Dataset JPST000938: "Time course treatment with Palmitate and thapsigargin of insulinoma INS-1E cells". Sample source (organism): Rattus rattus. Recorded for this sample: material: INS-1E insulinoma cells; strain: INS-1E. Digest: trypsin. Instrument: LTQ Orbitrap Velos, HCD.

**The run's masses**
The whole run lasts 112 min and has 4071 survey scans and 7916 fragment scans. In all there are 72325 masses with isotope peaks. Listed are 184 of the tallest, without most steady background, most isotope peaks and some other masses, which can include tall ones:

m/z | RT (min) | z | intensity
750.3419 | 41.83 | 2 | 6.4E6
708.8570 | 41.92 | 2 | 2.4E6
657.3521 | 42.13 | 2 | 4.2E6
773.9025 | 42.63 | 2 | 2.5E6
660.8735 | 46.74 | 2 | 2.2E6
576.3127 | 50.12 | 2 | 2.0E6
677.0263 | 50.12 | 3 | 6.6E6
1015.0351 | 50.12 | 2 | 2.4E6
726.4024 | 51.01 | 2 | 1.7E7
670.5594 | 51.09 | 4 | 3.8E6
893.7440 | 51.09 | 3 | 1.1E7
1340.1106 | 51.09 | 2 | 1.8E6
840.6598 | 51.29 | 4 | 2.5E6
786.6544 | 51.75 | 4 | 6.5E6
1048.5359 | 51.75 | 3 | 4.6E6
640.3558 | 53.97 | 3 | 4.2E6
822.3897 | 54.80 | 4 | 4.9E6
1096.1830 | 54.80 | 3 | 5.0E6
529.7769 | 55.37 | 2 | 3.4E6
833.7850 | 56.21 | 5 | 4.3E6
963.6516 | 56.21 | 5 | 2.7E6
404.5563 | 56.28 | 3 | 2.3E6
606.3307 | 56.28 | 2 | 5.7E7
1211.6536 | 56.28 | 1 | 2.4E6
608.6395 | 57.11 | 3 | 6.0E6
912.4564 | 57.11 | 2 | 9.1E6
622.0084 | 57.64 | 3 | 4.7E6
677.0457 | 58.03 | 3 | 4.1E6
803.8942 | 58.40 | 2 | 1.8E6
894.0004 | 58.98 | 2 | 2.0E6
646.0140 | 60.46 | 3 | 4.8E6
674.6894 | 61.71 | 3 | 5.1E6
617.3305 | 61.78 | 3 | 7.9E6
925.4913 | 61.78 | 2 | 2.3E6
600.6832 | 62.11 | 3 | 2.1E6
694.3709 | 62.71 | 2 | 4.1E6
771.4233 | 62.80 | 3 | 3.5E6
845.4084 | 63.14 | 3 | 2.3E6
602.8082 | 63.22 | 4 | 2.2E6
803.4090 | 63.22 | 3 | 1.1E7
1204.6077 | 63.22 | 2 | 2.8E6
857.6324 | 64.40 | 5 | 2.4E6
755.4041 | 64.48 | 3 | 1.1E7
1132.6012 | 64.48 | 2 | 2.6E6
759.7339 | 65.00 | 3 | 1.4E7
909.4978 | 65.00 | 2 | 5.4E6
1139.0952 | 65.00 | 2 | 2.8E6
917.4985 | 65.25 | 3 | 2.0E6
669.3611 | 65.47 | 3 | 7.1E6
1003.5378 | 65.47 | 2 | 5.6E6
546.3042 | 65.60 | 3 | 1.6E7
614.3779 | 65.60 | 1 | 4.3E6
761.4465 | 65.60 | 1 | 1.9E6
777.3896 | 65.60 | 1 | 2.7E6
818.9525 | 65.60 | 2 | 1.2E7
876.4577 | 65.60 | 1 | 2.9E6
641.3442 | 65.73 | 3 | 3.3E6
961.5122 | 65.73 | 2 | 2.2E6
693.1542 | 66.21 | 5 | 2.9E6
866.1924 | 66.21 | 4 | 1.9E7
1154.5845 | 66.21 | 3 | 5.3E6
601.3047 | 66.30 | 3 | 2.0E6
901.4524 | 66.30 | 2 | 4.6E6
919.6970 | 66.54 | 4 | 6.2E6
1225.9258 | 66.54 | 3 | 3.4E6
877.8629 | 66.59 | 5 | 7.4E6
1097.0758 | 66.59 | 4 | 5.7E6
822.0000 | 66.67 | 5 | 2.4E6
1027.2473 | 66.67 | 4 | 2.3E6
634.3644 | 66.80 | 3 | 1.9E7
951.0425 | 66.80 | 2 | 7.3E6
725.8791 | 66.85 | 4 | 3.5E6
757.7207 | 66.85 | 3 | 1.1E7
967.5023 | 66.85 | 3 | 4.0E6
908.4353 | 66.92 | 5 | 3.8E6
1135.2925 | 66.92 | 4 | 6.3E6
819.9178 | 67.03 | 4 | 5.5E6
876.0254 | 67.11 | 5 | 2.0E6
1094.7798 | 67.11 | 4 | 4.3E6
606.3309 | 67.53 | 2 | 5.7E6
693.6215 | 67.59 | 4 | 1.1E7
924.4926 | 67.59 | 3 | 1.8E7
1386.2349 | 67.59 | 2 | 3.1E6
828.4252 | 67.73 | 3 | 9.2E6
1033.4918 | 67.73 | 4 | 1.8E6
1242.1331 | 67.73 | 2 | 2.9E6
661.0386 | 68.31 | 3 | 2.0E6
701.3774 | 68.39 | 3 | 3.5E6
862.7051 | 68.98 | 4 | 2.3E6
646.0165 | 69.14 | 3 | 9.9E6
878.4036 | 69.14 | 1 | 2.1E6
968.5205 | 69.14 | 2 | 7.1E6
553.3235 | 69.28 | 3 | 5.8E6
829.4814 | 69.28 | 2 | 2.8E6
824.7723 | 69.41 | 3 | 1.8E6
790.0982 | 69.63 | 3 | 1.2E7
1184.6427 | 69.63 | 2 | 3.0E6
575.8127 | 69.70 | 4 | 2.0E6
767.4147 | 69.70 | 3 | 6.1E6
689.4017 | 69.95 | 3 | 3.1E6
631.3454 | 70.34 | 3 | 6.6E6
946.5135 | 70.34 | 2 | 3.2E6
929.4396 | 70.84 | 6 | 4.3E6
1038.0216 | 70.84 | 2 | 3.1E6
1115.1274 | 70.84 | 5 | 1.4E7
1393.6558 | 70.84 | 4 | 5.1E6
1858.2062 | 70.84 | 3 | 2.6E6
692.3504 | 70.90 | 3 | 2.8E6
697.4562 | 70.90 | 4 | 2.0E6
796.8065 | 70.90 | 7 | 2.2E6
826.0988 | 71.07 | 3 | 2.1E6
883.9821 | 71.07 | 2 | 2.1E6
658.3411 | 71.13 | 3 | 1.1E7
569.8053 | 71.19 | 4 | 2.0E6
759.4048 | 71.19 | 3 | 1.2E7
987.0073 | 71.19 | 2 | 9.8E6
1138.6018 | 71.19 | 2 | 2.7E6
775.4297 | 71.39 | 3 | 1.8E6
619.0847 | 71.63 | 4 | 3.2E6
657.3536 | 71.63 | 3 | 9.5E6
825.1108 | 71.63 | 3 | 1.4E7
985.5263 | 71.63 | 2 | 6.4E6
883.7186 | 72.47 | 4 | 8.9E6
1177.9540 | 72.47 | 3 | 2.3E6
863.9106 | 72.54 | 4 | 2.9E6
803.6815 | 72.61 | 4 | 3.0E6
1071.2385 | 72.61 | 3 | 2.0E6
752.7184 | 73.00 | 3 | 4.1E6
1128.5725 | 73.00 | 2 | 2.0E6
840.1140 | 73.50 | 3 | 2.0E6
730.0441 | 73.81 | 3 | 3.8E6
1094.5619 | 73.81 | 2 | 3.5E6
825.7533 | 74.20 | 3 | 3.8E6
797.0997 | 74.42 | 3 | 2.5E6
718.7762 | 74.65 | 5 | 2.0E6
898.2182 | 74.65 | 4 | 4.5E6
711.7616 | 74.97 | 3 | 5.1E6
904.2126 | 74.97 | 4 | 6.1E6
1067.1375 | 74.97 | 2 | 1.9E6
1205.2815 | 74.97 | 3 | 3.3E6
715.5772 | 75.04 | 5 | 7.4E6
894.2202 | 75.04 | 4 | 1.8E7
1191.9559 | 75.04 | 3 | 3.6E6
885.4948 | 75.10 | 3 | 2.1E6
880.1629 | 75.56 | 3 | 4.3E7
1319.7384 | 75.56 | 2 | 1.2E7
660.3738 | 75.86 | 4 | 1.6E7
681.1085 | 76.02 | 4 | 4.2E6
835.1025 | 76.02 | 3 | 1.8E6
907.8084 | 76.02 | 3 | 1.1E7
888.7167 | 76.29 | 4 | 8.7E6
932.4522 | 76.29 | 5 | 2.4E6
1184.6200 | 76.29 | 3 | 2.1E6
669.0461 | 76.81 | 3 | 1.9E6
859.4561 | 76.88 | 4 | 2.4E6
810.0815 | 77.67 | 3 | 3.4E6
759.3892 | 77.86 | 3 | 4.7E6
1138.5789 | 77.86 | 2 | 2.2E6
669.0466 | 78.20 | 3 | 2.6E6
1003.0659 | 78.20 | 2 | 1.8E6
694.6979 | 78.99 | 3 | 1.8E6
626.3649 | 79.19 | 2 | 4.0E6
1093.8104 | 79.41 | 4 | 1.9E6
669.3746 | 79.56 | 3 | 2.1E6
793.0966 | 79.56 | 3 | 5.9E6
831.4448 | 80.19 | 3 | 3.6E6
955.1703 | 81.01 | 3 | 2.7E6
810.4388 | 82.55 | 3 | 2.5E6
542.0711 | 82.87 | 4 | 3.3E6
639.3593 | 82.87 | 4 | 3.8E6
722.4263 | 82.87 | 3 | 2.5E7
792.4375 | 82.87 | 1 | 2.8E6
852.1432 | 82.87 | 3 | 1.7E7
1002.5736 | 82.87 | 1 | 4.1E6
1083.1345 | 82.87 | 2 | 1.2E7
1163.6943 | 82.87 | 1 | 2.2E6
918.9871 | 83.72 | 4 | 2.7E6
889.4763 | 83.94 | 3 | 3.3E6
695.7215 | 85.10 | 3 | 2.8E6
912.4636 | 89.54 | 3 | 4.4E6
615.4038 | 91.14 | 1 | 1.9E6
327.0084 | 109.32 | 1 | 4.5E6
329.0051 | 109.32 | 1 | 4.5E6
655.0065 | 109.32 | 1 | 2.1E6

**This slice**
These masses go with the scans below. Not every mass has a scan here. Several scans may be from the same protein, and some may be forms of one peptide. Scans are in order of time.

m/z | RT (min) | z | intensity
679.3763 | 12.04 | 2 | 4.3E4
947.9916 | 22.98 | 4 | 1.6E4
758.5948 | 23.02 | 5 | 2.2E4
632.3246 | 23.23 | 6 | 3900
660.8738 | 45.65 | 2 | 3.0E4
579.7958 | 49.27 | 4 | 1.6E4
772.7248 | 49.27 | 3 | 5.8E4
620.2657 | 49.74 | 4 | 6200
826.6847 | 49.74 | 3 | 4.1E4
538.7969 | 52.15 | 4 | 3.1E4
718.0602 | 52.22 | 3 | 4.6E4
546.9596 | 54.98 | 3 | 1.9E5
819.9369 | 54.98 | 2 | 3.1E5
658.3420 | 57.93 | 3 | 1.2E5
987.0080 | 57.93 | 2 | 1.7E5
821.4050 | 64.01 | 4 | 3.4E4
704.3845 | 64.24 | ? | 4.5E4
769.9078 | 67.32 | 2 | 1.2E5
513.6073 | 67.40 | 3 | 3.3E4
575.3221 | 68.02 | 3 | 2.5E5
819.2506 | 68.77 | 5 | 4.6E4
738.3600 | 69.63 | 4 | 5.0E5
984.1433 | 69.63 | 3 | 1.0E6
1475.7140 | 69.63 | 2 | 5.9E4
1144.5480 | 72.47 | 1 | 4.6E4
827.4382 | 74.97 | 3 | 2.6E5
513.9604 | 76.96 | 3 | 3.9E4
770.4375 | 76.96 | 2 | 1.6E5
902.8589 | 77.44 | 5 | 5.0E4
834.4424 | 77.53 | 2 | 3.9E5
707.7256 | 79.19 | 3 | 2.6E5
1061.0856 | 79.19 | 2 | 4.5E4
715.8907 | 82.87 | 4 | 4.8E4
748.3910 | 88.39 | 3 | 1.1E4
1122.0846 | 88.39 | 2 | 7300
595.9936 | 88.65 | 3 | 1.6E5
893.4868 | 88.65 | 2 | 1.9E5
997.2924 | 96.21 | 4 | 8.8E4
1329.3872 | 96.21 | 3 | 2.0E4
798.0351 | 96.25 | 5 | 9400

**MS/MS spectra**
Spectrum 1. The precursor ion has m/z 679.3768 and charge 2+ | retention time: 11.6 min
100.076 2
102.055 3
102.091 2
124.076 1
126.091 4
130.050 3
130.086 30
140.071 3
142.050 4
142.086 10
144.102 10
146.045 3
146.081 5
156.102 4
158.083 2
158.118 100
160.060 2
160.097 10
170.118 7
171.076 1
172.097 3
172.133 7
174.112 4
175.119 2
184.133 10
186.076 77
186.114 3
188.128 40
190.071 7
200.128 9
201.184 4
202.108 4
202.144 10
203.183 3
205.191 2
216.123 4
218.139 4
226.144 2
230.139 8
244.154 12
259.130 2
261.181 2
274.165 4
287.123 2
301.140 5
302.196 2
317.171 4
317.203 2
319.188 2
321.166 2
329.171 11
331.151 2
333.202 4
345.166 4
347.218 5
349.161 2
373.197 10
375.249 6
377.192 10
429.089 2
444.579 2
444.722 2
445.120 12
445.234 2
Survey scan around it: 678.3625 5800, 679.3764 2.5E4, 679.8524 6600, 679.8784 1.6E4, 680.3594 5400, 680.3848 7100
Rank 1: not identified

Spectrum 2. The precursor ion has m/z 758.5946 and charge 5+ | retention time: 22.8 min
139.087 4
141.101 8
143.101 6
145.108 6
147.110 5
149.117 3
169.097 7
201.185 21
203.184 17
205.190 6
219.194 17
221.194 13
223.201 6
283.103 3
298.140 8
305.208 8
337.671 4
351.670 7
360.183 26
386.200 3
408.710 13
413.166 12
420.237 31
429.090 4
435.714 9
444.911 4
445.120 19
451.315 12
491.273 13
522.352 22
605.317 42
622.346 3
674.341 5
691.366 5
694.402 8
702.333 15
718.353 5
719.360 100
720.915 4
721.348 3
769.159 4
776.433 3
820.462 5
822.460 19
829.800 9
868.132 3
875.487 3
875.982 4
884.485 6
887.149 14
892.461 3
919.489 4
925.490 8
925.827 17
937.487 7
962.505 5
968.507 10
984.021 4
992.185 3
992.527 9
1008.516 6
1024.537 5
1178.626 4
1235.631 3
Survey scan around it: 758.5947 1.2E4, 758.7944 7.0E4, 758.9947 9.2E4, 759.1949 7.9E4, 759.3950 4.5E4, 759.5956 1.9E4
Rank 1: [iTRAQ8plex]-DANNPAENGDAK[iTRAQ8plex]TDQAQK[iTRAQ8plex]ADGAGDAK[iTRAQ8plex] (confidence 0.90)
Source protein: Non-histone chromosomal protein HMG-17 (ENSRNOG00000068549, A0A8I6AC51, Rattus norvegicus)
Labelled peaks:
141.101 → internal PA-CO
169.097 → internal PA
298.140 → internal PAE
305.208 → tag ion
420.237 → b1
451.315 → y1
491.273 → b2
522.352 → y2
605.317 → b3
691.366 → a4
694.402 → y4
702.333 → b4-NH3
719.360 → b4
720.915 → y9(2+)
776.433 → y10-NH3(2+)
820.462 → y11(2+)
822.460 → y6
829.800 → y16(3+)
868.132 → y17(3+)
875.487 → y12-H2O(2+)
875.982 → y12-NH3(2+)
884.485 → y12(2+)
887.149 → y18(3+)
937.487 → y7
984.021 → y14-NH3(2+)
992.527 → y14(2+)
1008.516 → y8

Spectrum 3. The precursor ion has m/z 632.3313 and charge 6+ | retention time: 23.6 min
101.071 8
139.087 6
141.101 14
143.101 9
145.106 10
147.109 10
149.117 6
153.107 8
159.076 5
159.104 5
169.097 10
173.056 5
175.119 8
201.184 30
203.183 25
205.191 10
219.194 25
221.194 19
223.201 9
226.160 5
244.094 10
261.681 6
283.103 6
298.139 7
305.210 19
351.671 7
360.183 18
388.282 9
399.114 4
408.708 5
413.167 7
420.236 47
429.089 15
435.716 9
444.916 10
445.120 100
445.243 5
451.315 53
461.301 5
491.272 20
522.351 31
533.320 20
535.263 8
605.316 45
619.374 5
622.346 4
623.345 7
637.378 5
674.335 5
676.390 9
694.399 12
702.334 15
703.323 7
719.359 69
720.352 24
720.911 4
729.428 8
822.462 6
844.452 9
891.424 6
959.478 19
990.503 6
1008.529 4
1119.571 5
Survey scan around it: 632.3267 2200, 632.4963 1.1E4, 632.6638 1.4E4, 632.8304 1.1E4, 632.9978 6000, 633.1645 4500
Same neutral mass as scan 2, at another charge. The peaks in common include that scan's b3, b4, y1, y2, y4, y6, y8 and y9(2+).
Rank 1: [iTRAQ8plex]-DANNPAENGDAK[iTRAQ8plex]TDQAQK[iTRAQ8plex]ADGAGDAK[iTRAQ8plex] (confidence 0.90)
Source protein: Non-histone chromosomal protein HMG-17 (ENSRNOG00000068549, A0A8I6AC51, Rattus norvegicus)
Labelled peaks:
101.071 → Q immonium
226.160 → y1(2+)
244.094 → internal GDA
261.681 → y2(2+)
298.139 → internal PAE
305.210 → tag ion
420.236 → b1
451.315 → y1
491.272 → b2
522.351 → y2
605.316 → b3
619.374 → y3-H2O
637.378 → y3
676.390 → y4-H2O
694.399 → y4
702.334 → b4-NH3
719.359 → b4
720.352 → b4 M+1
720.911 → y9(2+)
822.462 → y6
990.503 → y8-H2O
1008.529 → y8

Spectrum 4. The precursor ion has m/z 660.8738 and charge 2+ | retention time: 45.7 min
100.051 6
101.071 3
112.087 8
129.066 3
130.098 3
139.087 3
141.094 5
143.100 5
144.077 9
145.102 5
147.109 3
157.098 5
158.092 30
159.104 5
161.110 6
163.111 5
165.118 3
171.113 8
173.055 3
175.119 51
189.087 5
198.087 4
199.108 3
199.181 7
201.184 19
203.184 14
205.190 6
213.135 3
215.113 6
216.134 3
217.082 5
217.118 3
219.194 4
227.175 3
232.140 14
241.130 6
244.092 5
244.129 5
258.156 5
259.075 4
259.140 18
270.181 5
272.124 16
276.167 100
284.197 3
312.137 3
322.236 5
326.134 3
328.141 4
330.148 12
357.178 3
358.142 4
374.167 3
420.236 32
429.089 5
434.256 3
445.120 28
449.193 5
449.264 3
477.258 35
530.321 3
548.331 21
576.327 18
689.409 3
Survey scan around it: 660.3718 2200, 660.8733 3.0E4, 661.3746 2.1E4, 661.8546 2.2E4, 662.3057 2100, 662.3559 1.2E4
Rank 1: [iTRAQ8plex]-DGVILGADTR (confidence 0.95)
Source protein: Proteasome subunit beta type-10 (Psmb10, Q4KM35, Rattus norvegicus)
Labelled peaks:
101.071 → internal GA-CO
112.087 → R-NH3 immonium
129.066 → internal GA
157.098 → internal GV
158.092 → y1-NH3
171.113 → internal LG
175.119 → y1
189.087 → internal DT-CO
199.181 → internal IL-CO
217.082 → internal DT
227.175 → internal IL
244.092 → internal GAD
258.156 → y2-H2O
259.140 → y2-NH3
270.181 → internal GVI
276.167 → y2
284.197 → internal ILG
357.178 → internal LGAD
374.167 → y3-NH3
420.236 → b1
449.264 → a2
477.258 → b2
548.331 → a3
576.327 → b3
689.409 → b4

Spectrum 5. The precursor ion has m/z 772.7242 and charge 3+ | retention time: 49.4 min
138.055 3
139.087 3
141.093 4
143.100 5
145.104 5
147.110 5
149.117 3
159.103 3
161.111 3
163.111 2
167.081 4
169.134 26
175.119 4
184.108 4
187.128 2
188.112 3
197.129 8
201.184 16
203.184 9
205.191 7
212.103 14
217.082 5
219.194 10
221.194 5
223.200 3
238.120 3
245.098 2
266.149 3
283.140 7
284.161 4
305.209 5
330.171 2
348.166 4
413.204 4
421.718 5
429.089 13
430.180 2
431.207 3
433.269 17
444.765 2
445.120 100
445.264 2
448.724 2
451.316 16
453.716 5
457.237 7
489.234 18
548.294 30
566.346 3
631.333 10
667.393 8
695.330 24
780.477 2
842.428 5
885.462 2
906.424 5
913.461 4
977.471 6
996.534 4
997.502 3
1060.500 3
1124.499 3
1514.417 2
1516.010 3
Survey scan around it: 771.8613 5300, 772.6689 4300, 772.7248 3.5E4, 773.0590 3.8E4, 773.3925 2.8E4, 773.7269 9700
Rank 1: [iTRAQ8plex]-QDM[Oxidation]PNAM[Oxidation]PVSELTDK[iTRAQ8plex] (confidence 0.99)
Source protein: ADP-ribosylation factor 5 (Arf5, P84083, Rattus norvegicus)
Labelled peaks:
266.149 → internal PVS-H2O
283.140 → internal PNA
284.161 → internal PVS
305.209 → tag ion
413.204 → internal PVSE
430.180 → internal M[Oxidation]PNA
431.207 → internal SELT
433.269 → b1
451.316 → y1
548.294 → b2
566.346 → y2
631.333 → b3-CH4SO
667.393 → y3
695.330 → b3
780.477 → y4
842.428 → b5-CH4SO
906.424 → b5
913.461 → b6-CH4SO
977.471 → b6
996.534 → y6
1060.500 → b7-CH4SO
1124.499 → b7

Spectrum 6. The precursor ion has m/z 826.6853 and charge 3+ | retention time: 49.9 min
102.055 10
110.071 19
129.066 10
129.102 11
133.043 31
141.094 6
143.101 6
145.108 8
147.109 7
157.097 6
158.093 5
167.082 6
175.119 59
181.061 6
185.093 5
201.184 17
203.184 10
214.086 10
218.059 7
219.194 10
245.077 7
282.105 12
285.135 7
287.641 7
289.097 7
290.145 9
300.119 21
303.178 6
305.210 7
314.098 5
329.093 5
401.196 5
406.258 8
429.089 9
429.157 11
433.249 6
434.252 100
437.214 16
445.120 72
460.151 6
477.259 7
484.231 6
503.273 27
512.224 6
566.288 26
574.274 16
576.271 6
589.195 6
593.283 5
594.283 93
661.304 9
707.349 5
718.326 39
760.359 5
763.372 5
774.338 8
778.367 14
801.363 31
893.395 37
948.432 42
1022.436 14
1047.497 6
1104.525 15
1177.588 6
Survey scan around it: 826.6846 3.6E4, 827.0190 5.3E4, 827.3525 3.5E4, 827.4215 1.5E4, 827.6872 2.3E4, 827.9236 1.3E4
Rank 1: [iTRAQ8plex]-EC[Carbamidomethyl]PSDEC[Carbamidomethyl]GAGVFM[Oxidation]GSHFDR (confidence 0.99)
Source protein: Ubiquitin-ribosomal protein eS31 fusion protein (Rps27a, P62982, Rattus norvegicus)
Labelled peaks:
102.055 → E immonium
110.071 → H immonium
129.066 → internal GA
129.102 → internal GV-CO
133.043 → C(cam) immonium
157.097 → internal GV
158.093 → y1-NH3
167.082 → internal PS-H2O
175.119 → y1
185.093 → internal PS
218.059 → internal C[Carbamidomethyl]G
245.077 → internal DE
282.105 → internal PSD-H2O
285.135 → internal HF
287.641 → y4(2+)
289.097 → internal C[Carbamidomethyl]GA
290.145 → y2
300.119 → internal PSD
305.210 → tag ion
406.258 → a1
429.157 → internal PSDE
434.252 → b1
437.214 → y3
460.151 → internal C[Carbamidomethyl]PSD
566.288 → a2
574.274 → y4
576.271 → b2-H2O
589.195 → internal PSDEC[Carbamidomethyl]
594.283 → b2
661.304 → y5
718.326 → y6
760.359 → b4-H2O
778.367 → b4
801.363 → y7-CH4SO
893.395 → b5
948.432 → y8-CH4SO
1022.436 → b6
1047.497 → y9-CH4SO
1104.525 → y10-CH4SO

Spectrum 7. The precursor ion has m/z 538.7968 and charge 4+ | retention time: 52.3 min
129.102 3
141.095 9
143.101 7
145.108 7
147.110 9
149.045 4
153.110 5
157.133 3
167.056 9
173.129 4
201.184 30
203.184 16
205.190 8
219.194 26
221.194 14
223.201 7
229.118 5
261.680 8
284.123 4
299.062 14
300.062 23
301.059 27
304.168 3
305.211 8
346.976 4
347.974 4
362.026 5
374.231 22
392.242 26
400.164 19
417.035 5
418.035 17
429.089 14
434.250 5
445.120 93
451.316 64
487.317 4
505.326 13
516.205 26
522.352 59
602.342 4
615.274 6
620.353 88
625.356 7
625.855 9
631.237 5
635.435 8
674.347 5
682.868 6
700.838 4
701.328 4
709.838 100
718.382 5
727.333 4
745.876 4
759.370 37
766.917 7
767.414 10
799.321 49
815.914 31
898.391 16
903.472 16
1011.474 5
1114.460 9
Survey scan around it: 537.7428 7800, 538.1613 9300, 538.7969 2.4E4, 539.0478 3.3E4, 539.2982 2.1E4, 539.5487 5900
Rank 1: [iTRAQ8plex]-SLDPADERDDVLAK[iTRAQ8plex] (confidence 0.99)
Source protein: GATA zinc finger domain containing 2B (Gatad2b, A0A0G2JZR6, Rattus norvegicus)
Labelled peaks:
229.118 → internal LD
261.680 → y2(2+)
284.123 → internal DPA
305.211 → tag ion
374.231 → y7(3+)
392.242 → b1
451.316 → y1
487.317 → b2-H2O
505.326 → b2
516.205 → internal DERD
522.352 → y2
602.342 → b3-H2O
620.353 → b3
625.356 → y8(2+)
625.855 → y8(2+) M+1
635.435 → y3
674.347 → y9-NH3(2+)
682.868 → y9(2+)
700.838 → b10-H2O(2+)
701.328 → b10-NH3(2+)
709.838 → b10(2+)
718.382 → y10(2+)
759.370 → b11(2+)
766.917 → y11(2+)
767.414 → y11(2+) M+1
815.914 → b12(2+)
903.472 → b6

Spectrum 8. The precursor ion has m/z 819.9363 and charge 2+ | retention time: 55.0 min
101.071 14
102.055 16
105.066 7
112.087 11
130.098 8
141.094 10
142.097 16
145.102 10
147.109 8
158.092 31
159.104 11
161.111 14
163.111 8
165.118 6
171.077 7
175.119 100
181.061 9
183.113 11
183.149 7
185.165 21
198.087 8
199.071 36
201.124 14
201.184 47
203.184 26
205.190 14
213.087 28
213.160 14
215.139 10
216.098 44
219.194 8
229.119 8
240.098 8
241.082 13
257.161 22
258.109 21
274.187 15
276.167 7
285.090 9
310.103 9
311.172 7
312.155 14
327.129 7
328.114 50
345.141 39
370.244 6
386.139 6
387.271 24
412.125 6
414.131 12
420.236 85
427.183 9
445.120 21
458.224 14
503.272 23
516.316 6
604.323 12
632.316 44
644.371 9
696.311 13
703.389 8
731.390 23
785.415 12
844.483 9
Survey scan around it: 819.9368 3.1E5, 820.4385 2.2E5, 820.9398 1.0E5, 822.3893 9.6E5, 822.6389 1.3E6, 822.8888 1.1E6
Rank 1: [iTRAQ8plex]-DM[Oxidation]EVLSQEIVR (confidence 0.99)
Source protein: GRIP1-associated protein 1 (Gripap1, Q9JHZ4, Rattus norvegicus)
Labelled peaks:
101.071 → Q immonium
102.055 → E immonium
112.087 → R-NH3 immonium
158.092 → y1-NH3
175.119 → y1
257.161 → y2-NH3
274.187 → y2
327.129 → internal SQE-H2O
345.141 → internal SQE
370.244 → y3-NH3
387.271 → y3
420.236 → b1
458.224 → internal LSQE
503.272 → b2-CH4SO
516.316 → y4
632.316 → b3-CH4SO
644.371 → y5
696.311 → b3
731.390 → y6
844.483 → y7

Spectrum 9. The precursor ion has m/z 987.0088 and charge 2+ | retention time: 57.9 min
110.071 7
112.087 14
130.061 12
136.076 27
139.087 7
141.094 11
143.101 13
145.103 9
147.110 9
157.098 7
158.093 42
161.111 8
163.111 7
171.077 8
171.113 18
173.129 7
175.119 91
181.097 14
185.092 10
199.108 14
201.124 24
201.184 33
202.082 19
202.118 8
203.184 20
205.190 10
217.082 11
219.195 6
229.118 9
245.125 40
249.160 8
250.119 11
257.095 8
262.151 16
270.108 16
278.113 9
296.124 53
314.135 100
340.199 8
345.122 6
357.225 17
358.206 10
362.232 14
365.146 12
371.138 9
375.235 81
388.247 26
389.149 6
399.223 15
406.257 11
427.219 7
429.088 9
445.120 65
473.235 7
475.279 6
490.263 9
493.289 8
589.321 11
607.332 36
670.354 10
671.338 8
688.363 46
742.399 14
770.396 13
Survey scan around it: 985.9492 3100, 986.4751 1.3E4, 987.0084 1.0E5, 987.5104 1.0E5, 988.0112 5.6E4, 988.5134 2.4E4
Rank 1: [iTRAQ8plex]-TSNYLVSTDPTDLSR (confidence 0.99)
Source protein: Tubby-like protein (Tulp3, F1M656, Rattus norvegicus)
Labelled peaks:
112.087 → R-NH3 immonium
136.076 → Y immonium
158.093 → y1-NH3
171.113 → internal PT-CO
173.129 → internal LS-CO
175.119 → y1
181.097 → internal PT-H2O
199.108 → internal PT
201.124 → internal LS
202.082 → internal SN
217.082 → internal TD
229.118 → internal DL
245.125 → y2-NH3
250.119 → internal NY-CO
262.151 → y2
278.113 → internal NY
296.124 → internal TDP-H2O
314.135 → internal TDP
357.225 → y3-H2O
358.206 → y3-NH3
365.146 → internal SNY
375.235 → y3
406.257 → b1
427.219 → internal PTDL
473.235 → y4-NH3
475.279 → b2-H2O
490.263 → y4
493.289 → b2
589.321 → b3-H2O
607.332 → b3
670.354 → y6-H2O
671.338 → y6-NH3
688.363 → y6
742.399 → a4
770.396 → b4

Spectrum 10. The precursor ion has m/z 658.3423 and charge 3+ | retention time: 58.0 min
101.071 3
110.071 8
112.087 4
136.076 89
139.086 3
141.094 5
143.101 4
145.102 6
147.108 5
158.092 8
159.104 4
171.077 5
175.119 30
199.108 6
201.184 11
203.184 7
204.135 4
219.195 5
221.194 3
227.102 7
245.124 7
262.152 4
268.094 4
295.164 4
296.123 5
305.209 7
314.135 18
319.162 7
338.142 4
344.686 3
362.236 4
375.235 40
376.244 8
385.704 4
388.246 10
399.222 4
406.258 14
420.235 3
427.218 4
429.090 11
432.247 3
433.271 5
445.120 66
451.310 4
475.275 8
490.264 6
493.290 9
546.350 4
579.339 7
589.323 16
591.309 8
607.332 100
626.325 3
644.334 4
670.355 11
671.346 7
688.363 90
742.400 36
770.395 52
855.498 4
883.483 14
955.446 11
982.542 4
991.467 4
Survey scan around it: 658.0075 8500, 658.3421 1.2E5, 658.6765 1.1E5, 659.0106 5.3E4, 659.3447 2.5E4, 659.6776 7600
Same neutral mass as scan 9, at another charge and at about the same time. The peaks in common include that scan's b2, b3, b4, y1, y2, y3, y4 and y6.
Rank 1: [iTRAQ8plex]-TSNYLVSTDPTDLSR (confidence 0.99)
Source protein: Tubby-like protein (Tulp3, F1M656, Rattus norvegicus)
Labelled peaks:
112.087 → R-NH3 immonium
136.076 → Y immonium
158.092 → y1-NH3
175.119 → y1
199.108 → internal PT
245.124 → y2-NH3
262.152 → y2
296.123 → internal TDP-H2O
305.209 → tag ion
314.135 → internal TDP
344.686 → y6(2+)
375.235 → y3
376.244 → y3 M+1
406.258 → b1
427.218 → internal PTDL
475.275 → b2-H2O
490.264 → y4
493.290 → b2
579.339 → a3
589.323 → b3-H2O
591.309 → y5
607.332 → b3
670.355 → y6-H2O
671.346 → y6-NH3
688.363 → y6
742.400 → a4
770.395 → b4
855.498 → a5
883.483 → b5
982.542 → b6
991.467 → y9

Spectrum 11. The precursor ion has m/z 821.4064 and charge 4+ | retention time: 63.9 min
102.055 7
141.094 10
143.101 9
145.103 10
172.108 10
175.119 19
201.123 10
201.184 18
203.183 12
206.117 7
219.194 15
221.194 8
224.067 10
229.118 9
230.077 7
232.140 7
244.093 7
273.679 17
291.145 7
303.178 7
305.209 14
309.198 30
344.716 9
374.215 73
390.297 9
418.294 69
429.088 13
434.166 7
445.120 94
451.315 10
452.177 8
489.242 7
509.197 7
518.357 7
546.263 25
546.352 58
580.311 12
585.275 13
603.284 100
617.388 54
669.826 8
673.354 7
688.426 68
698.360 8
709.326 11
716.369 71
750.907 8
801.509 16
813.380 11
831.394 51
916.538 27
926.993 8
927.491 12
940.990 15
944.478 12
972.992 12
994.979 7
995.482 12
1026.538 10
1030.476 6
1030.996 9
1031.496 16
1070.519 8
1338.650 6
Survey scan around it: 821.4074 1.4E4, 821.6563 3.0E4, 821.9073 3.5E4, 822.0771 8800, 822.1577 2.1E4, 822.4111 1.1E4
Rank 1: [iTRAQ8plex]-LQAALDNEAGGRPAM[Oxidation]EPGNGS[Dehydrated]LDLGGDAAGR (confidence 0.60) / [iTRAQ8plex]-LQAALDNEAGGRP[Oxidation]AMEPGNGS[Dehydrated]LDLGGDAAGR (confidence 0.15) / other (confidence 0.25)
Source protein: Heterogeneous nuclear ribonucleoprotein U (Hnrnpu, Q6IMY8, Rattus norvegicus), if the peptide is right
Labelled peaks, taking the likeliest candidate:
102.055 → E immonium
175.119 → y1
201.123 → internal LD-CO
229.118 → internal LD
230.077 → internal DN
232.140 → y2
244.093 → internal NE
303.178 → y3
305.209 → tag ion
374.215 → y4
418.294 → b1
489.242 → y5
518.357 → a2
546.263 → y6
546.352 → b2
585.275 → y7-H2O
603.284 → y7
617.388 → b3
669.826 → y15(2+)
688.426 → b4
698.360 → y8-H2O
716.369 → y8
750.907 → b12(2+)
801.509 → b5
813.380 → y9-H2O
831.394 → y9
916.538 → b6
944.478 → y10
972.992 → b16(2+)
995.482 → y11-H2O
1070.519 → y12
1338.650 → y15

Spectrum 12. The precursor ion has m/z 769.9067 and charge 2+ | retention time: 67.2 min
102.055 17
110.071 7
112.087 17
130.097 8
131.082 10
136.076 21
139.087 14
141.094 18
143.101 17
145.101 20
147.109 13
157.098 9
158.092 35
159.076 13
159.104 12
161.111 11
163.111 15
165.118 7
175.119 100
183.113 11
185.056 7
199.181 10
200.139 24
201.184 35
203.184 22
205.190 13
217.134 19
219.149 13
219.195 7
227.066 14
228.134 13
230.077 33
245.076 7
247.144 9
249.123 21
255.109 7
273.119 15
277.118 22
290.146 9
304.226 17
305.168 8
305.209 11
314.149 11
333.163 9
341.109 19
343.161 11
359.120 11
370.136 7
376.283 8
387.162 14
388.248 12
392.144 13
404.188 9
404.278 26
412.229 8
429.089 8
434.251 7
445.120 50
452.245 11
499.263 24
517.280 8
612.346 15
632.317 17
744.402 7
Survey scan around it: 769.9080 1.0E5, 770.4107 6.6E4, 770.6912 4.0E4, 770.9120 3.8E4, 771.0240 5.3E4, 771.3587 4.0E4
Rank 1: [iTRAQ8plex]-VFEDNLLNDR (confidence 0.99)
Source protein: Tubulin-specific chaperone D (Tbcd, A0A8I5ZJB6, Rattus norvegicus)
Labelled peaks:
102.055 → E immonium
112.087 → R-NH3 immonium
158.092 → y1-NH3
175.119 → y1
273.119 → y2-NH3
290.146 → y2
305.209 → tag ion
341.109 → internal EDN-H2O
343.161 → internal DNL
359.120 → internal EDN
376.283 → a1
387.162 → y3-NH3
392.144 → internal FED
404.188 → y3
404.278 → b1
499.263 → y4-H2O
517.280 → y4
612.346 → y5-H2O
744.402 → y6

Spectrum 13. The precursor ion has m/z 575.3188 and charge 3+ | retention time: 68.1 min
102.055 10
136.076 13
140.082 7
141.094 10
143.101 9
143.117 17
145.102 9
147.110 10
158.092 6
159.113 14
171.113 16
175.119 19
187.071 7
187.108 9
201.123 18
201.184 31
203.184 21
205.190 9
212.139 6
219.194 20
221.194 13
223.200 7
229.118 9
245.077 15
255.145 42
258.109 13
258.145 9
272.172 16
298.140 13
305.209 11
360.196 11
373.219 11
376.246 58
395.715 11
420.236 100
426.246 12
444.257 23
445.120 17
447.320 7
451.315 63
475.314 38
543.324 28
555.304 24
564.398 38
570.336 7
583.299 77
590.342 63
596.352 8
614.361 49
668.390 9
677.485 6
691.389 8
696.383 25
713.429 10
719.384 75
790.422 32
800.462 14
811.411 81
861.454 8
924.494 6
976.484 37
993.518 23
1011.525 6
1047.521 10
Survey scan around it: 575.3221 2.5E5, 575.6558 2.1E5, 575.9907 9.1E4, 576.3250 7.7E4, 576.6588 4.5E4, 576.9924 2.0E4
Rank 1: [iTRAQ8plex]-DYIDISVAVATPR (confidence 0.99)
Source protein: Dihydrolipoyllysine-residue succinyltransferase component of 2-oxoglutarate dehydrogenase complex, mitochondrial (Dlst, Q01205, Rattus norvegicus)
Labelled peaks:
136.076 → Y immonium
143.117 → internal VA-CO
158.092 → y1-NH3
159.113 → internal SV-CO
171.113 → internal VA
175.119 → y1
187.108 → internal SV
201.123 → internal IS
229.118 → internal ID
255.145 → y2-NH3
258.145 → internal SVA
272.172 → y2
305.209 → tag ion
373.219 → y3
420.236 → b1
426.246 → y4-H2O
444.257 → y4
543.324 → y5
555.304 → a2
583.299 → b2
596.352 → y6-H2O
614.361 → y6
668.390 → a3
696.383 → b3
713.429 → y7
800.462 → y8
811.411 → b4
924.494 → b5
993.518 → b6-H2O
1011.525 → b6

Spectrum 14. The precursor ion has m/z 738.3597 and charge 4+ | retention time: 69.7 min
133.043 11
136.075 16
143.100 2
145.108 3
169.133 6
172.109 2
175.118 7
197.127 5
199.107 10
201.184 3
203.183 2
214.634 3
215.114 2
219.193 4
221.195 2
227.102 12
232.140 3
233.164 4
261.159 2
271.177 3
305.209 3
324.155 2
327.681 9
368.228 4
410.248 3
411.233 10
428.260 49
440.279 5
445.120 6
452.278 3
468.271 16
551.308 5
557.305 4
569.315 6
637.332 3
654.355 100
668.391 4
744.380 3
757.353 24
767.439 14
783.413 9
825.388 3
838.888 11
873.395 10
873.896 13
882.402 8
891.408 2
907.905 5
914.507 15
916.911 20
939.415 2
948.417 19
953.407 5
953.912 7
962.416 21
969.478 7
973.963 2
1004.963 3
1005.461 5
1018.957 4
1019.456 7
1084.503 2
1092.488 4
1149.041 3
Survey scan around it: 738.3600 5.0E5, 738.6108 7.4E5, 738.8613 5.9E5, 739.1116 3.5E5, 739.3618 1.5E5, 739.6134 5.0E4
Rank 1: [iTRAQ8plex]-YTVDADDRSGEYSC[Carbamidomethyl]IFLPEPVGR (confidence 0.99)
Source protein: Basigin (Bsg, P26453, Rattus norvegicus)
Labelled peaks:
133.043 → C(cam) immonium
136.075 → Y immonium
169.133 → internal PV-CO
175.118 → y1
197.127 → internal PV
199.107 → internal PE-CO
214.634 → y4(2+)
215.114 → y2-NH3
227.102 → internal PE
232.140 → y2
233.164 → internal IF-CO
261.159 → internal IF
305.209 → tag ion
324.155 → internal PEP
327.681 → y6(2+)
410.248 → y4-H2O
411.233 → y4-NH3
428.260 → y4
440.279 → a1
468.271 → b1
551.308 → b2-H2O
557.305 → y5
569.315 → b2
637.332 → y6-NH3
654.355 → y6
668.391 → b3
757.353 → b11(2+)
767.439 → y7
783.413 → b4
838.888 → b12(2+)
873.395 → b13-H2O(2+)
873.896 → b13-NH3(2+)
882.402 → b13(2+)
914.507 → y8
953.407 → b14-H2O(2+)
953.912 → b14-NH3(2+)
962.416 → b14(2+)
969.478 → b6
1018.957 → b15(2+)
1019.456 → b15(2+) M+1
1084.503 → b7
1092.488 → b16(2+)
1149.041 → b17(2+)

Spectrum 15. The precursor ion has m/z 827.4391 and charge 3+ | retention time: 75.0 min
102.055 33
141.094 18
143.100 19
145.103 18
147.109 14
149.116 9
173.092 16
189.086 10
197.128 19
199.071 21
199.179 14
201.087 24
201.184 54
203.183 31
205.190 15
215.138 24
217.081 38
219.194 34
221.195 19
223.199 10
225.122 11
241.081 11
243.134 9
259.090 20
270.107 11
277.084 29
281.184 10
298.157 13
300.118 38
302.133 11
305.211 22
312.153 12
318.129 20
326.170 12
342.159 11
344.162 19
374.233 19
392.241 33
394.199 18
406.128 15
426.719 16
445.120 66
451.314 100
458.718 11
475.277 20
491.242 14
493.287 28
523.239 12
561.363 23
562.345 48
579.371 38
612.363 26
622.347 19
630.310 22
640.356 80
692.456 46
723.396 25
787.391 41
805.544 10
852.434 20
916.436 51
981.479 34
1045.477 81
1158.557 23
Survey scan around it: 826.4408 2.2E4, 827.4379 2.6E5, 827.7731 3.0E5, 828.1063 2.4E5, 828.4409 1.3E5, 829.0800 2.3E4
Rank 1: [iTRAQ8plex]-STFM[Oxidation]EELTDTAEIIQK[iTRAQ8plex] (confidence 0.99)
Source protein: DNA mismatch repair protein (Msh3, A0ABK0LER1, Rattus norvegicus)
Labelled peaks:
102.055 → E immonium
300.118 → internal TDT-H2O
302.133 → internal TAE
305.211 → tag ion
318.129 → internal TDT
392.241 → b1
406.128 → internal M[Oxidation]EE
451.314 → y1
475.277 → b2-H2O
493.287 → b2
561.363 → y2-H2O
562.345 → y2-NH3
579.371 → y2
612.363 → a3
622.347 → b3-H2O
640.356 → b3
692.456 → y3
723.396 → b4-CH4SO
787.391 → b4
805.544 → y4
852.434 → b5-CH4SO
916.436 → b5
981.479 → b6-CH4SO
1045.477 → b6
1158.557 → b7

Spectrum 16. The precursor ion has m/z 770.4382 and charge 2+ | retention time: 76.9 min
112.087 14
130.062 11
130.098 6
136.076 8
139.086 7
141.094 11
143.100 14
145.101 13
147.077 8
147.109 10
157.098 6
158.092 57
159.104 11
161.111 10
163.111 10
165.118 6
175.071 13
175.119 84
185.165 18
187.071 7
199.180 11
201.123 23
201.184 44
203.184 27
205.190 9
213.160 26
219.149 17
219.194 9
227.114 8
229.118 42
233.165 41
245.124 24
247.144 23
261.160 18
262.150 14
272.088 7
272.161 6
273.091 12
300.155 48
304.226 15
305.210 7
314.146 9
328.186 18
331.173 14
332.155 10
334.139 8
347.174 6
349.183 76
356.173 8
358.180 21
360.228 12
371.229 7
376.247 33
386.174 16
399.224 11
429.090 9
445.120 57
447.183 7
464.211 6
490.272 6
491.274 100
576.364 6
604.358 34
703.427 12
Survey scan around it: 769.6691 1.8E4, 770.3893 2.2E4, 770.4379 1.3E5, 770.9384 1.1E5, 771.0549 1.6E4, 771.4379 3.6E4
Rank 1: [iTRAQ8plex]-ADLVFIIDSSR (confidence 0.99)
Source protein: Matrilin 2 (Matn2, F1LXS3, Rattus norvegicus)
Labelled peaks:
112.087 → R-NH3 immonium
158.092 → y1-NH3
175.119 → y1
245.124 → y2-NH3
262.150 → y2
305.210 → tag ion
328.186 → internal DLV
331.173 → y3-H2O
332.155 → y3-NH3
349.183 → y3
360.228 → internal LVF
376.247 → b1
447.183 → y4-NH3
464.211 → y4
491.274 → b2
576.364 → a3
604.358 → b3
703.427 → b4

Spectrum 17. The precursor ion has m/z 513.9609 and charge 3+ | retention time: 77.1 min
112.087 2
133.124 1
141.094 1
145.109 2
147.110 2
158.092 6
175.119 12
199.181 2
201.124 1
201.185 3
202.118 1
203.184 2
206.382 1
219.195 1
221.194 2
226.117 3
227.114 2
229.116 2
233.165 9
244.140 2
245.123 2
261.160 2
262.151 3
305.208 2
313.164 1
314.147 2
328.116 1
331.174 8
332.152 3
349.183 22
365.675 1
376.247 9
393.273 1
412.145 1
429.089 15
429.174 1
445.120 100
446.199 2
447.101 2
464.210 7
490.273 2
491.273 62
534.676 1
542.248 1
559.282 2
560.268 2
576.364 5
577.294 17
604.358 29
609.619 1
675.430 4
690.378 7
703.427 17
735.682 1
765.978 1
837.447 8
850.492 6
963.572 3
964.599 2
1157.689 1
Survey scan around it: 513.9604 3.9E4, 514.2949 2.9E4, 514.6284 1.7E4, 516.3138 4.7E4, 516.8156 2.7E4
Same neutral mass as scan 16, in a different charge state and at about the same time. Recurring here: scan 16's b1, b2, b3, b4, y1, y2, y3 and y4.
Rank 1: [iTRAQ8plex]-ADLVFIIDSSR (confidence 0.99)
Source protein: Matrilin 2 (Matn2, F1LXS3, Rattus norvegicus)
Labelled peaks:
112.087 → R-NH3 immonium
158.092 → y1-NH3
175.119 → y1
201.124 → internal DL-CO
229.116 → internal DL
233.165 → internal FI-CO
244.140 → y2-H2O
245.123 → y2-NH3
261.160 → internal FI
262.151 → y2
305.208 → tag ion
331.174 → y3-H2O
332.152 → y3-NH3
349.183 → y3
376.247 → b1
446.199 → y4-H2O
464.210 → y4
491.273 → b2
559.282 → y5-H2O
560.268 → y5-NH3
576.364 → a3
577.294 → y5
604.358 → b3
675.430 → a4
690.378 → y6
703.427 → b4
837.447 → y7
850.492 → b5
963.572 → b6

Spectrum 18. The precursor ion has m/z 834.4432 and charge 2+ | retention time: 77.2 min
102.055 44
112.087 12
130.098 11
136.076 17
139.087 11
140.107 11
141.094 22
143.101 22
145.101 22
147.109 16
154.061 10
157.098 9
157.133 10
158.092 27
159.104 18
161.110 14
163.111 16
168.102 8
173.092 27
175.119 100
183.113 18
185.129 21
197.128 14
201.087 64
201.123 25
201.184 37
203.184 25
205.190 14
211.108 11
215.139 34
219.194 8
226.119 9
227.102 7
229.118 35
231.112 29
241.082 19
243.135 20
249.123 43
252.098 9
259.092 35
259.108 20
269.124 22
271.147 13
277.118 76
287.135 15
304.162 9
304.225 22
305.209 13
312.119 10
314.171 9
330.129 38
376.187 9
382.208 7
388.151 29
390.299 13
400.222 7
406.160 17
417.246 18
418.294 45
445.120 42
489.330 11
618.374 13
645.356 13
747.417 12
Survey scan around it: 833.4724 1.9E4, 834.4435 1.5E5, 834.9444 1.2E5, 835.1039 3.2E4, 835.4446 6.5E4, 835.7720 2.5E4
Rank 1: [iTRAQ8plex]-IAEEFEVELER (confidence 0.99)
Source protein: Pyruvate carboxylase, mitochondrial (Pc, P52873, Rattus norvegicus)
Labelled peaks:
102.055 → E immonium
112.087 → R-NH3 immonium
158.092 → y1-NH3
175.119 → y1
287.135 → y2-NH3
304.162 → y2
305.209 → tag ion
312.119 → internal AEE-H2O
314.171 → y5-H2O(2+)
330.129 → internal AEE
376.187 → internal FEV
388.151 → internal EEF-H2O
390.299 → a1
400.222 → y3-NH3
406.160 → internal EEF
417.246 → y3
418.294 → b1
489.330 → b2
618.374 → b3
645.356 → y5
747.417 → b4

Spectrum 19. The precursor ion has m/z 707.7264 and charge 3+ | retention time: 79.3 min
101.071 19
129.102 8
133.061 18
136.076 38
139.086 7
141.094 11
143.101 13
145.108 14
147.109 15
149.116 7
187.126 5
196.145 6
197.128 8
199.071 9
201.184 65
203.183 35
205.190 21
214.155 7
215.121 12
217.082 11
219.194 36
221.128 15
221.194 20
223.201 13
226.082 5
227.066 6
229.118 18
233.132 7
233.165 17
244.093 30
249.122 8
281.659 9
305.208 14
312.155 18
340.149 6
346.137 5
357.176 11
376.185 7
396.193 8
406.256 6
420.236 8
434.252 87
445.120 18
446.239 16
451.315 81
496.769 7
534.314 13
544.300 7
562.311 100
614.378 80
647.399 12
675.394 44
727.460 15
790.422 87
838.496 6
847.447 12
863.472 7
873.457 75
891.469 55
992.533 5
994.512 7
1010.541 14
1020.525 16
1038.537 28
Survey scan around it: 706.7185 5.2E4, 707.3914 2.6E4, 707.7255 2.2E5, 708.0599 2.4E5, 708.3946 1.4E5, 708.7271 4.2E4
Rank 1: [iTRAQ8plex]-EQLDTFIDQLYK[iTRAQ8plex] (confidence 0.99)
Source protein: Protein-lysine N-trimethyltransferase SMYD5 (Smyd5, D3ZII8, Rattus norvegicus)
Labelled peaks:
101.071 → Q immonium
136.076 → Y immonium
199.071 → internal DT-H2O
217.082 → internal DT
221.128 → internal TF-CO
229.118 → internal LD
244.093 → internal DQ
249.122 → internal TF
305.208 → tag ion
357.176 → internal QLD
376.185 → internal FID
406.256 → a1
434.252 → b1
451.315 → y1
534.314 → a2
544.300 → b2-H2O
562.311 → b2
614.378 → y2
647.399 → a3
675.394 → b3
727.460 → y3
790.422 → b4
838.496 → y4-NH3
863.472 → a5
873.457 → b5-H2O
891.469 → b5
1010.541 → a6
1020.525 → b6-H2O
1038.537 → b6

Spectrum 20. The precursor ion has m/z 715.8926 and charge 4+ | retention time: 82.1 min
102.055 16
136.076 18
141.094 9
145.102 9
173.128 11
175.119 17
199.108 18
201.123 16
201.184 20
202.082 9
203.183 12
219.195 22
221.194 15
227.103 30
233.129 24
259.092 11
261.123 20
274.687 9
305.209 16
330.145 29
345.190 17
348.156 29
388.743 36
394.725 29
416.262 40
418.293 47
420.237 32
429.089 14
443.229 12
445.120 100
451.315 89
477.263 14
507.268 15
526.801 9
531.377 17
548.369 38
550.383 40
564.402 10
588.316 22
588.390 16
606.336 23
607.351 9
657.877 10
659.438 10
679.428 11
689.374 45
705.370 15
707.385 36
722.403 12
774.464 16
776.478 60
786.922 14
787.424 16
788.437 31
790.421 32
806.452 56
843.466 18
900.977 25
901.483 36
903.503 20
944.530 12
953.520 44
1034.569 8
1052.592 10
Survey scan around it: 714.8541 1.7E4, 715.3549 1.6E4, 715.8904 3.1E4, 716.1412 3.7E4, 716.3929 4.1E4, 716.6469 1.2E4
Rank 1: [iTRAQ8plex]-DSVTVFVSNLPYSIEEPEVK[iTRAQ8plex] (confidence 0.99)
Source protein: Spliceosome associated factor 3, U4/U6 recycling protein (Sart3, D3ZAS8, Rattus norvegicus)
Labelled peaks:
102.055 → E immonium
136.076 → Y immonium
305.209 → tag ion
330.145 → internal PYS-H2O
348.156 → internal PYS
388.743 → y4(2+)
420.237 → b1
451.315 → y1
507.268 → b2
550.383 → y2
606.336 → b3
679.428 → y3
689.374 → b4-H2O
707.385 → b4
776.478 → y4
788.437 → b5-H2O
806.452 → b5
953.520 → b6
1034.569 → y6
1052.592 → b7

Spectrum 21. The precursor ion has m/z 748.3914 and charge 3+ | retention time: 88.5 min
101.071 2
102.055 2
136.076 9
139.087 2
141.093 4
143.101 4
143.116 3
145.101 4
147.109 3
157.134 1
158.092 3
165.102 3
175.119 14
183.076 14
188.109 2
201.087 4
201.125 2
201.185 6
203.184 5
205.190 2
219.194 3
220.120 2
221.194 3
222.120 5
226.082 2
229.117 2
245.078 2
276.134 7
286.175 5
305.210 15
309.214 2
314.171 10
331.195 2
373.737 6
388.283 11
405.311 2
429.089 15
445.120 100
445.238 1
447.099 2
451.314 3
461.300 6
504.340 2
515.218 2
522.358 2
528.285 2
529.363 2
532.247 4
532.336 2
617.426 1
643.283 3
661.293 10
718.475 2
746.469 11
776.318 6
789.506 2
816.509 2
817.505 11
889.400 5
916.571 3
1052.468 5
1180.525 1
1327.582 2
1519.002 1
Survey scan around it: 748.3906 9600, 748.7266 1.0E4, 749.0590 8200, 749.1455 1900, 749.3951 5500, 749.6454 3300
Rank 1: [Acetyl]-SALK[iTRAQ8plex]AVFQYIDENQDR (confidence 0.99)
Source protein: Cytosolic non-specific dipeptidase (Cndp2, Q6Q0N1, Rattus norvegicus)
Labelled peaks:
101.071 → Q immonium
102.055 → a1
136.076 → Y immonium
158.092 → y1-NH3
175.119 → y1
183.076 → b2-H2O
201.087 → b2
286.175 → a3
305.210 → tag ion
314.171 → b3
373.737 → b4(2+)
515.218 → y4-NH3
532.247 → y4
532.336 → b7(2+)
617.426 → internal ALK[iTRAQ8plex]
643.283 → y5-H2O
661.293 → y5
718.475 → a4
746.469 → b4
776.318 → y6
789.506 → a5
817.505 → b5
889.400 → y7
916.571 → b6
1052.468 → y8
1180.525 → y9
1327.582 → y10

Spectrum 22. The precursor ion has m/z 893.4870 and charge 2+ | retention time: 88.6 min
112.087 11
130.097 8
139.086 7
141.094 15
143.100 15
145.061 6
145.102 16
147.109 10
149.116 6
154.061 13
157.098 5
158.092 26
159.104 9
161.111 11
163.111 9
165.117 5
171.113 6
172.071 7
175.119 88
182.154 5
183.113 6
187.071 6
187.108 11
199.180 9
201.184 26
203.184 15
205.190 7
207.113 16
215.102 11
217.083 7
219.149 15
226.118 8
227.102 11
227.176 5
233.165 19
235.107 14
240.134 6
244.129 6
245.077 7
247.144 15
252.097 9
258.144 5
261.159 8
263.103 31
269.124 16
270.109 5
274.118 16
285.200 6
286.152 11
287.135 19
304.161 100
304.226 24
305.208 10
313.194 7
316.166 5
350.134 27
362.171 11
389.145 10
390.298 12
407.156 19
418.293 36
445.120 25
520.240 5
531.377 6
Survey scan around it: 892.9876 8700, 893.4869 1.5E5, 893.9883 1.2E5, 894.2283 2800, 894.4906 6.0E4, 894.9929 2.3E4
Rank 1: [iTRAQ8plex]-LLGSFDVFIADER (confidence 0.90)
Source protein: Ribosomal L1 domain-containing protein 1 (Rsl1d1, A0A0G2JY68, Rattus norvegicus)
Labelled peaks:
112.087 → R-NH3 immonium
158.092 → y1-NH3
175.119 → y1
240.134 → internal LGS-H2O
258.144 → internal LGS
286.152 → y2-H2O
287.135 → y2-NH3
304.161 → y2
305.208 → tag ion
350.134 → internal SFD
362.171 → internal FDV
390.298 → a1
407.156 → internal GSFD
418.293 → b1
531.377 → b2

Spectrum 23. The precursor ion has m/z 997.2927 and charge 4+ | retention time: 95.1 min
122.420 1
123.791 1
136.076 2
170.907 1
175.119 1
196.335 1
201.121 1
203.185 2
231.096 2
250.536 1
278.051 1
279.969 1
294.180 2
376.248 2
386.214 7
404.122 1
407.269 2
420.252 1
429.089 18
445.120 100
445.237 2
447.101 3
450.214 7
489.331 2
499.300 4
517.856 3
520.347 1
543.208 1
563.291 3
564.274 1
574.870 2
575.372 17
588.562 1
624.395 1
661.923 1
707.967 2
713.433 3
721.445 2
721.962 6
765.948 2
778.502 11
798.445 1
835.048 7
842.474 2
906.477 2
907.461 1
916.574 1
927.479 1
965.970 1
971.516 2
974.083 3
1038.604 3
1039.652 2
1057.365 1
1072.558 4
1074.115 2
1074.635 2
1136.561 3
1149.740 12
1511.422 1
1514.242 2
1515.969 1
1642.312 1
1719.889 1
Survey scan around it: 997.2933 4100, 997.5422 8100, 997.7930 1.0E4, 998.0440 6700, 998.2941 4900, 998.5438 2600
Rank 1: [iTRAQ8plex]-AILK[iTRAQ8plex]DPPVILYDEATSSLDSITEETILGAM[Oxidation]R (confidence 0.99)
Source protein: Iron-sulfur clusters transporter ABCB7, mitochondrial (Abcb7, Q704E8, Rattus norvegicus)
Labelled peaks:
136.076 → Y immonium
175.119 → y1
294.180 → internal PPV
376.248 → b1
386.214 → y4-CH4SO
407.269 → internal PPVI
445.237 → y8-NH3(2+)
450.214 → y4
489.331 → b2
499.300 → y5-CH4SO
517.856 → b4(2+)
520.347 → internal PPVIL
563.291 → y5
575.372 → b5(2+)
713.433 → b8-NH3(2+)
721.962 → b8(2+)
778.502 → b9(2+)
835.048 → b10(2+)
842.474 → y8-CH4SO
906.477 → y8
916.574 → b11(2+)
971.516 → y9-CH4SO
974.083 → b12(2+)
1038.604 → b13(2+)
1072.558 → y10-CH4SO
1074.115 → b14(2+)
1074.635 → b14(2+) M+1
1136.561 → y10
1149.740 → b5

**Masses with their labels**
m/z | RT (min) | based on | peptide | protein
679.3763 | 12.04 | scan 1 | unknown | -
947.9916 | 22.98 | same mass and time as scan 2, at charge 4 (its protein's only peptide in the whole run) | [iTRAQ8plex]-DANNPAENGDAK[iTRAQ8plex]TDQAQK[iTRAQ8plex]ADGAGDAK[iTRAQ8plex] | Non-histone chromosomal protein HMG-17 (A0A8I6AC51) (rests on one peptide)
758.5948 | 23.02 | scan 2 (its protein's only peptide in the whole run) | [iTRAQ8plex]-DANNPAENGDAK[iTRAQ8plex]TDQAQK[iTRAQ8plex]ADGAGDAK[iTRAQ8plex] | Non-histone chromosomal protein HMG-17 (A0A8I6AC51) (rests on one peptide)
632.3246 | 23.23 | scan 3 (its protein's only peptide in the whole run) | [iTRAQ8plex]-DANNPAENGDAK[iTRAQ8plex]TDQAQK[iTRAQ8plex]ADGAGDAK[iTRAQ8plex] | Non-histone chromosomal protein HMG-17 (A0A8I6AC51) (rests on one peptide)
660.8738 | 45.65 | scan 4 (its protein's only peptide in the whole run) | [iTRAQ8plex]-DGVILGADTR | Psmb10 (rests on one peptide)
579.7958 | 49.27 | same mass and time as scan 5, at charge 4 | [iTRAQ8plex]-QDM[Oxidation]PNAM[Oxidation]PVSELTDK[iTRAQ8plex] | Arf5
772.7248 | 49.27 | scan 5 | [iTRAQ8plex]-QDM[Oxidation]PNAM[Oxidation]PVSELTDK[iTRAQ8plex] | Arf5
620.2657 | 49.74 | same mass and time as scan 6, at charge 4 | [iTRAQ8plex]-EC[Carbamidomethyl]PSDEC[Carbamidomethyl]GAGVFM[Oxidation]GSHFDR | Rps27a
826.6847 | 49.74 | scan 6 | [iTRAQ8plex]-EC[Carbamidomethyl]PSDEC[Carbamidomethyl]GAGVFM[Oxidation]GSHFDR | Rps27a
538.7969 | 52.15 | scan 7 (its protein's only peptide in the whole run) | [iTRAQ8plex]-SLDPADERDDVLAK[iTRAQ8plex] | Gatad2b (rests on one peptide)
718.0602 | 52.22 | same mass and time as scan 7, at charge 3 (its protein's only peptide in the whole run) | [iTRAQ8plex]-SLDPADERDDVLAK[iTRAQ8plex] | Gatad2b (rests on one peptide)
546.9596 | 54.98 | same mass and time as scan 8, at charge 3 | [iTRAQ8plex]-DM[Oxidation]EVLSQEIVR | Gripap1
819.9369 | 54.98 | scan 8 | [iTRAQ8plex]-DM[Oxidation]EVLSQEIVR | Gripap1
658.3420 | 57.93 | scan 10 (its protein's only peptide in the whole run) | [iTRAQ8plex]-TSNYLVSTDPTDLSR | Tulp3 (rests on one peptide)
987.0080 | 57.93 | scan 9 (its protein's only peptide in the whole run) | [iTRAQ8plex]-TSNYLVSTDPTDLSR | Tulp3 (rests on one peptide)
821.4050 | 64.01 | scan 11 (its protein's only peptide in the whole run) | [iTRAQ8plex]-LQAALDNEAGGRPAM[Oxidation]EPGNGS[Dehydrated]LDLGGDAAGR (uncertain) | Hnrnpu, if the peptide is right (rests on one peptide)
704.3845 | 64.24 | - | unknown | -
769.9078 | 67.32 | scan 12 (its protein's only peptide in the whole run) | [iTRAQ8plex]-VFEDNLLNDR | Tbcd (rests on one peptide)
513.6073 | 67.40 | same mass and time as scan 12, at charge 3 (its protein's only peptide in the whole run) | [iTRAQ8plex]-VFEDNLLNDR | Tbcd (rests on one peptide)
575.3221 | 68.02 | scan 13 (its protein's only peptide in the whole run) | [iTRAQ8plex]-DYIDISVAVATPR | Dlst (rests on one peptide)
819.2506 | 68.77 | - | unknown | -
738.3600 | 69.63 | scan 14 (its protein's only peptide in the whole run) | [iTRAQ8plex]-YTVDADDRSGEYSC[Carbamidomethyl]IFLPEPVGR | Bsg (rests on one peptide)
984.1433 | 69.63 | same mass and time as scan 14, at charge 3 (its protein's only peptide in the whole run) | [iTRAQ8plex]-YTVDADDRSGEYSC[Carbamidomethyl]IFLPEPVGR | Bsg (rests on one peptide)
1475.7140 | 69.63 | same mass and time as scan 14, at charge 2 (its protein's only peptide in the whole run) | [iTRAQ8plex]-YTVDADDRSGEYSC[Carbamidomethyl]IFLPEPVGR | Bsg (rests on one peptide)
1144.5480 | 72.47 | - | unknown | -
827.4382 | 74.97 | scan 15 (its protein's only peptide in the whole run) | [iTRAQ8plex]-STFM[Oxidation]EELTDTAEIIQK[iTRAQ8plex] | Msh3 (rests on one peptide)
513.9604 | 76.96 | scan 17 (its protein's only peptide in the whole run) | [iTRAQ8plex]-ADLVFIIDSSR | Matn2 (rests on one peptide)
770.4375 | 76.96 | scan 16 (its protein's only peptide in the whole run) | [iTRAQ8plex]-ADLVFIIDSSR | Matn2 (rests on one peptide)
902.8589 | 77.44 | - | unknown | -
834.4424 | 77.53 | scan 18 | [iTRAQ8plex]-IAEEFEVELER | Pc
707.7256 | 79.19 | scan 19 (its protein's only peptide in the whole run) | [iTRAQ8plex]-EQLDTFIDQLYK[iTRAQ8plex] | Smyd5 (rests on one peptide)
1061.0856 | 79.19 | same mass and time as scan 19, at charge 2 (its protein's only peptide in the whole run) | [iTRAQ8plex]-EQLDTFIDQLYK[iTRAQ8plex] | Smyd5 (rests on one peptide)
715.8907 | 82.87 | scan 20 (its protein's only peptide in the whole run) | [iTRAQ8plex]-DSVTVFVSNLPYSIEEPEVK[iTRAQ8plex] | Sart3 (rests on one peptide)
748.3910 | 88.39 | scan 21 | [Acetyl]-SALK[iTRAQ8plex]AVFQYIDENQDR | Cndp2
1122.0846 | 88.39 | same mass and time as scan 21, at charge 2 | [Acetyl]-SALK[iTRAQ8plex]AVFQYIDENQDR | Cndp2
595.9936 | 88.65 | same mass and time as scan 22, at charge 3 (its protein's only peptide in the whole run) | [iTRAQ8plex]-LLGSFDVFIADER | Rsl1d1 (rests on one peptide)
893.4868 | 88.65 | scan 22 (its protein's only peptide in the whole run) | [iTRAQ8plex]-LLGSFDVFIADER | Rsl1d1 (rests on one peptide)
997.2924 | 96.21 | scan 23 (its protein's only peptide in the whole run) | [iTRAQ8plex]-AILK[iTRAQ8plex]DPPVILYDEATSSLDSITEETILGAM[Oxidation]R | Abcb7 (rests on one peptide)
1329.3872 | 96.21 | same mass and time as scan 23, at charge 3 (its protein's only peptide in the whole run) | [iTRAQ8plex]-AILK[iTRAQ8plex]DPPVILYDEATSSLDSITEETILGAM[Oxidation]R | Abcb7 (rests on one peptide)
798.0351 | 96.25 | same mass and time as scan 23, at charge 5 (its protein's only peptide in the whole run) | [iTRAQ8plex]-AILK[iTRAQ8plex]DPPVILYDEATSSLDSITEETILGAM[Oxidation]R | Abcb7 (rests on one peptide)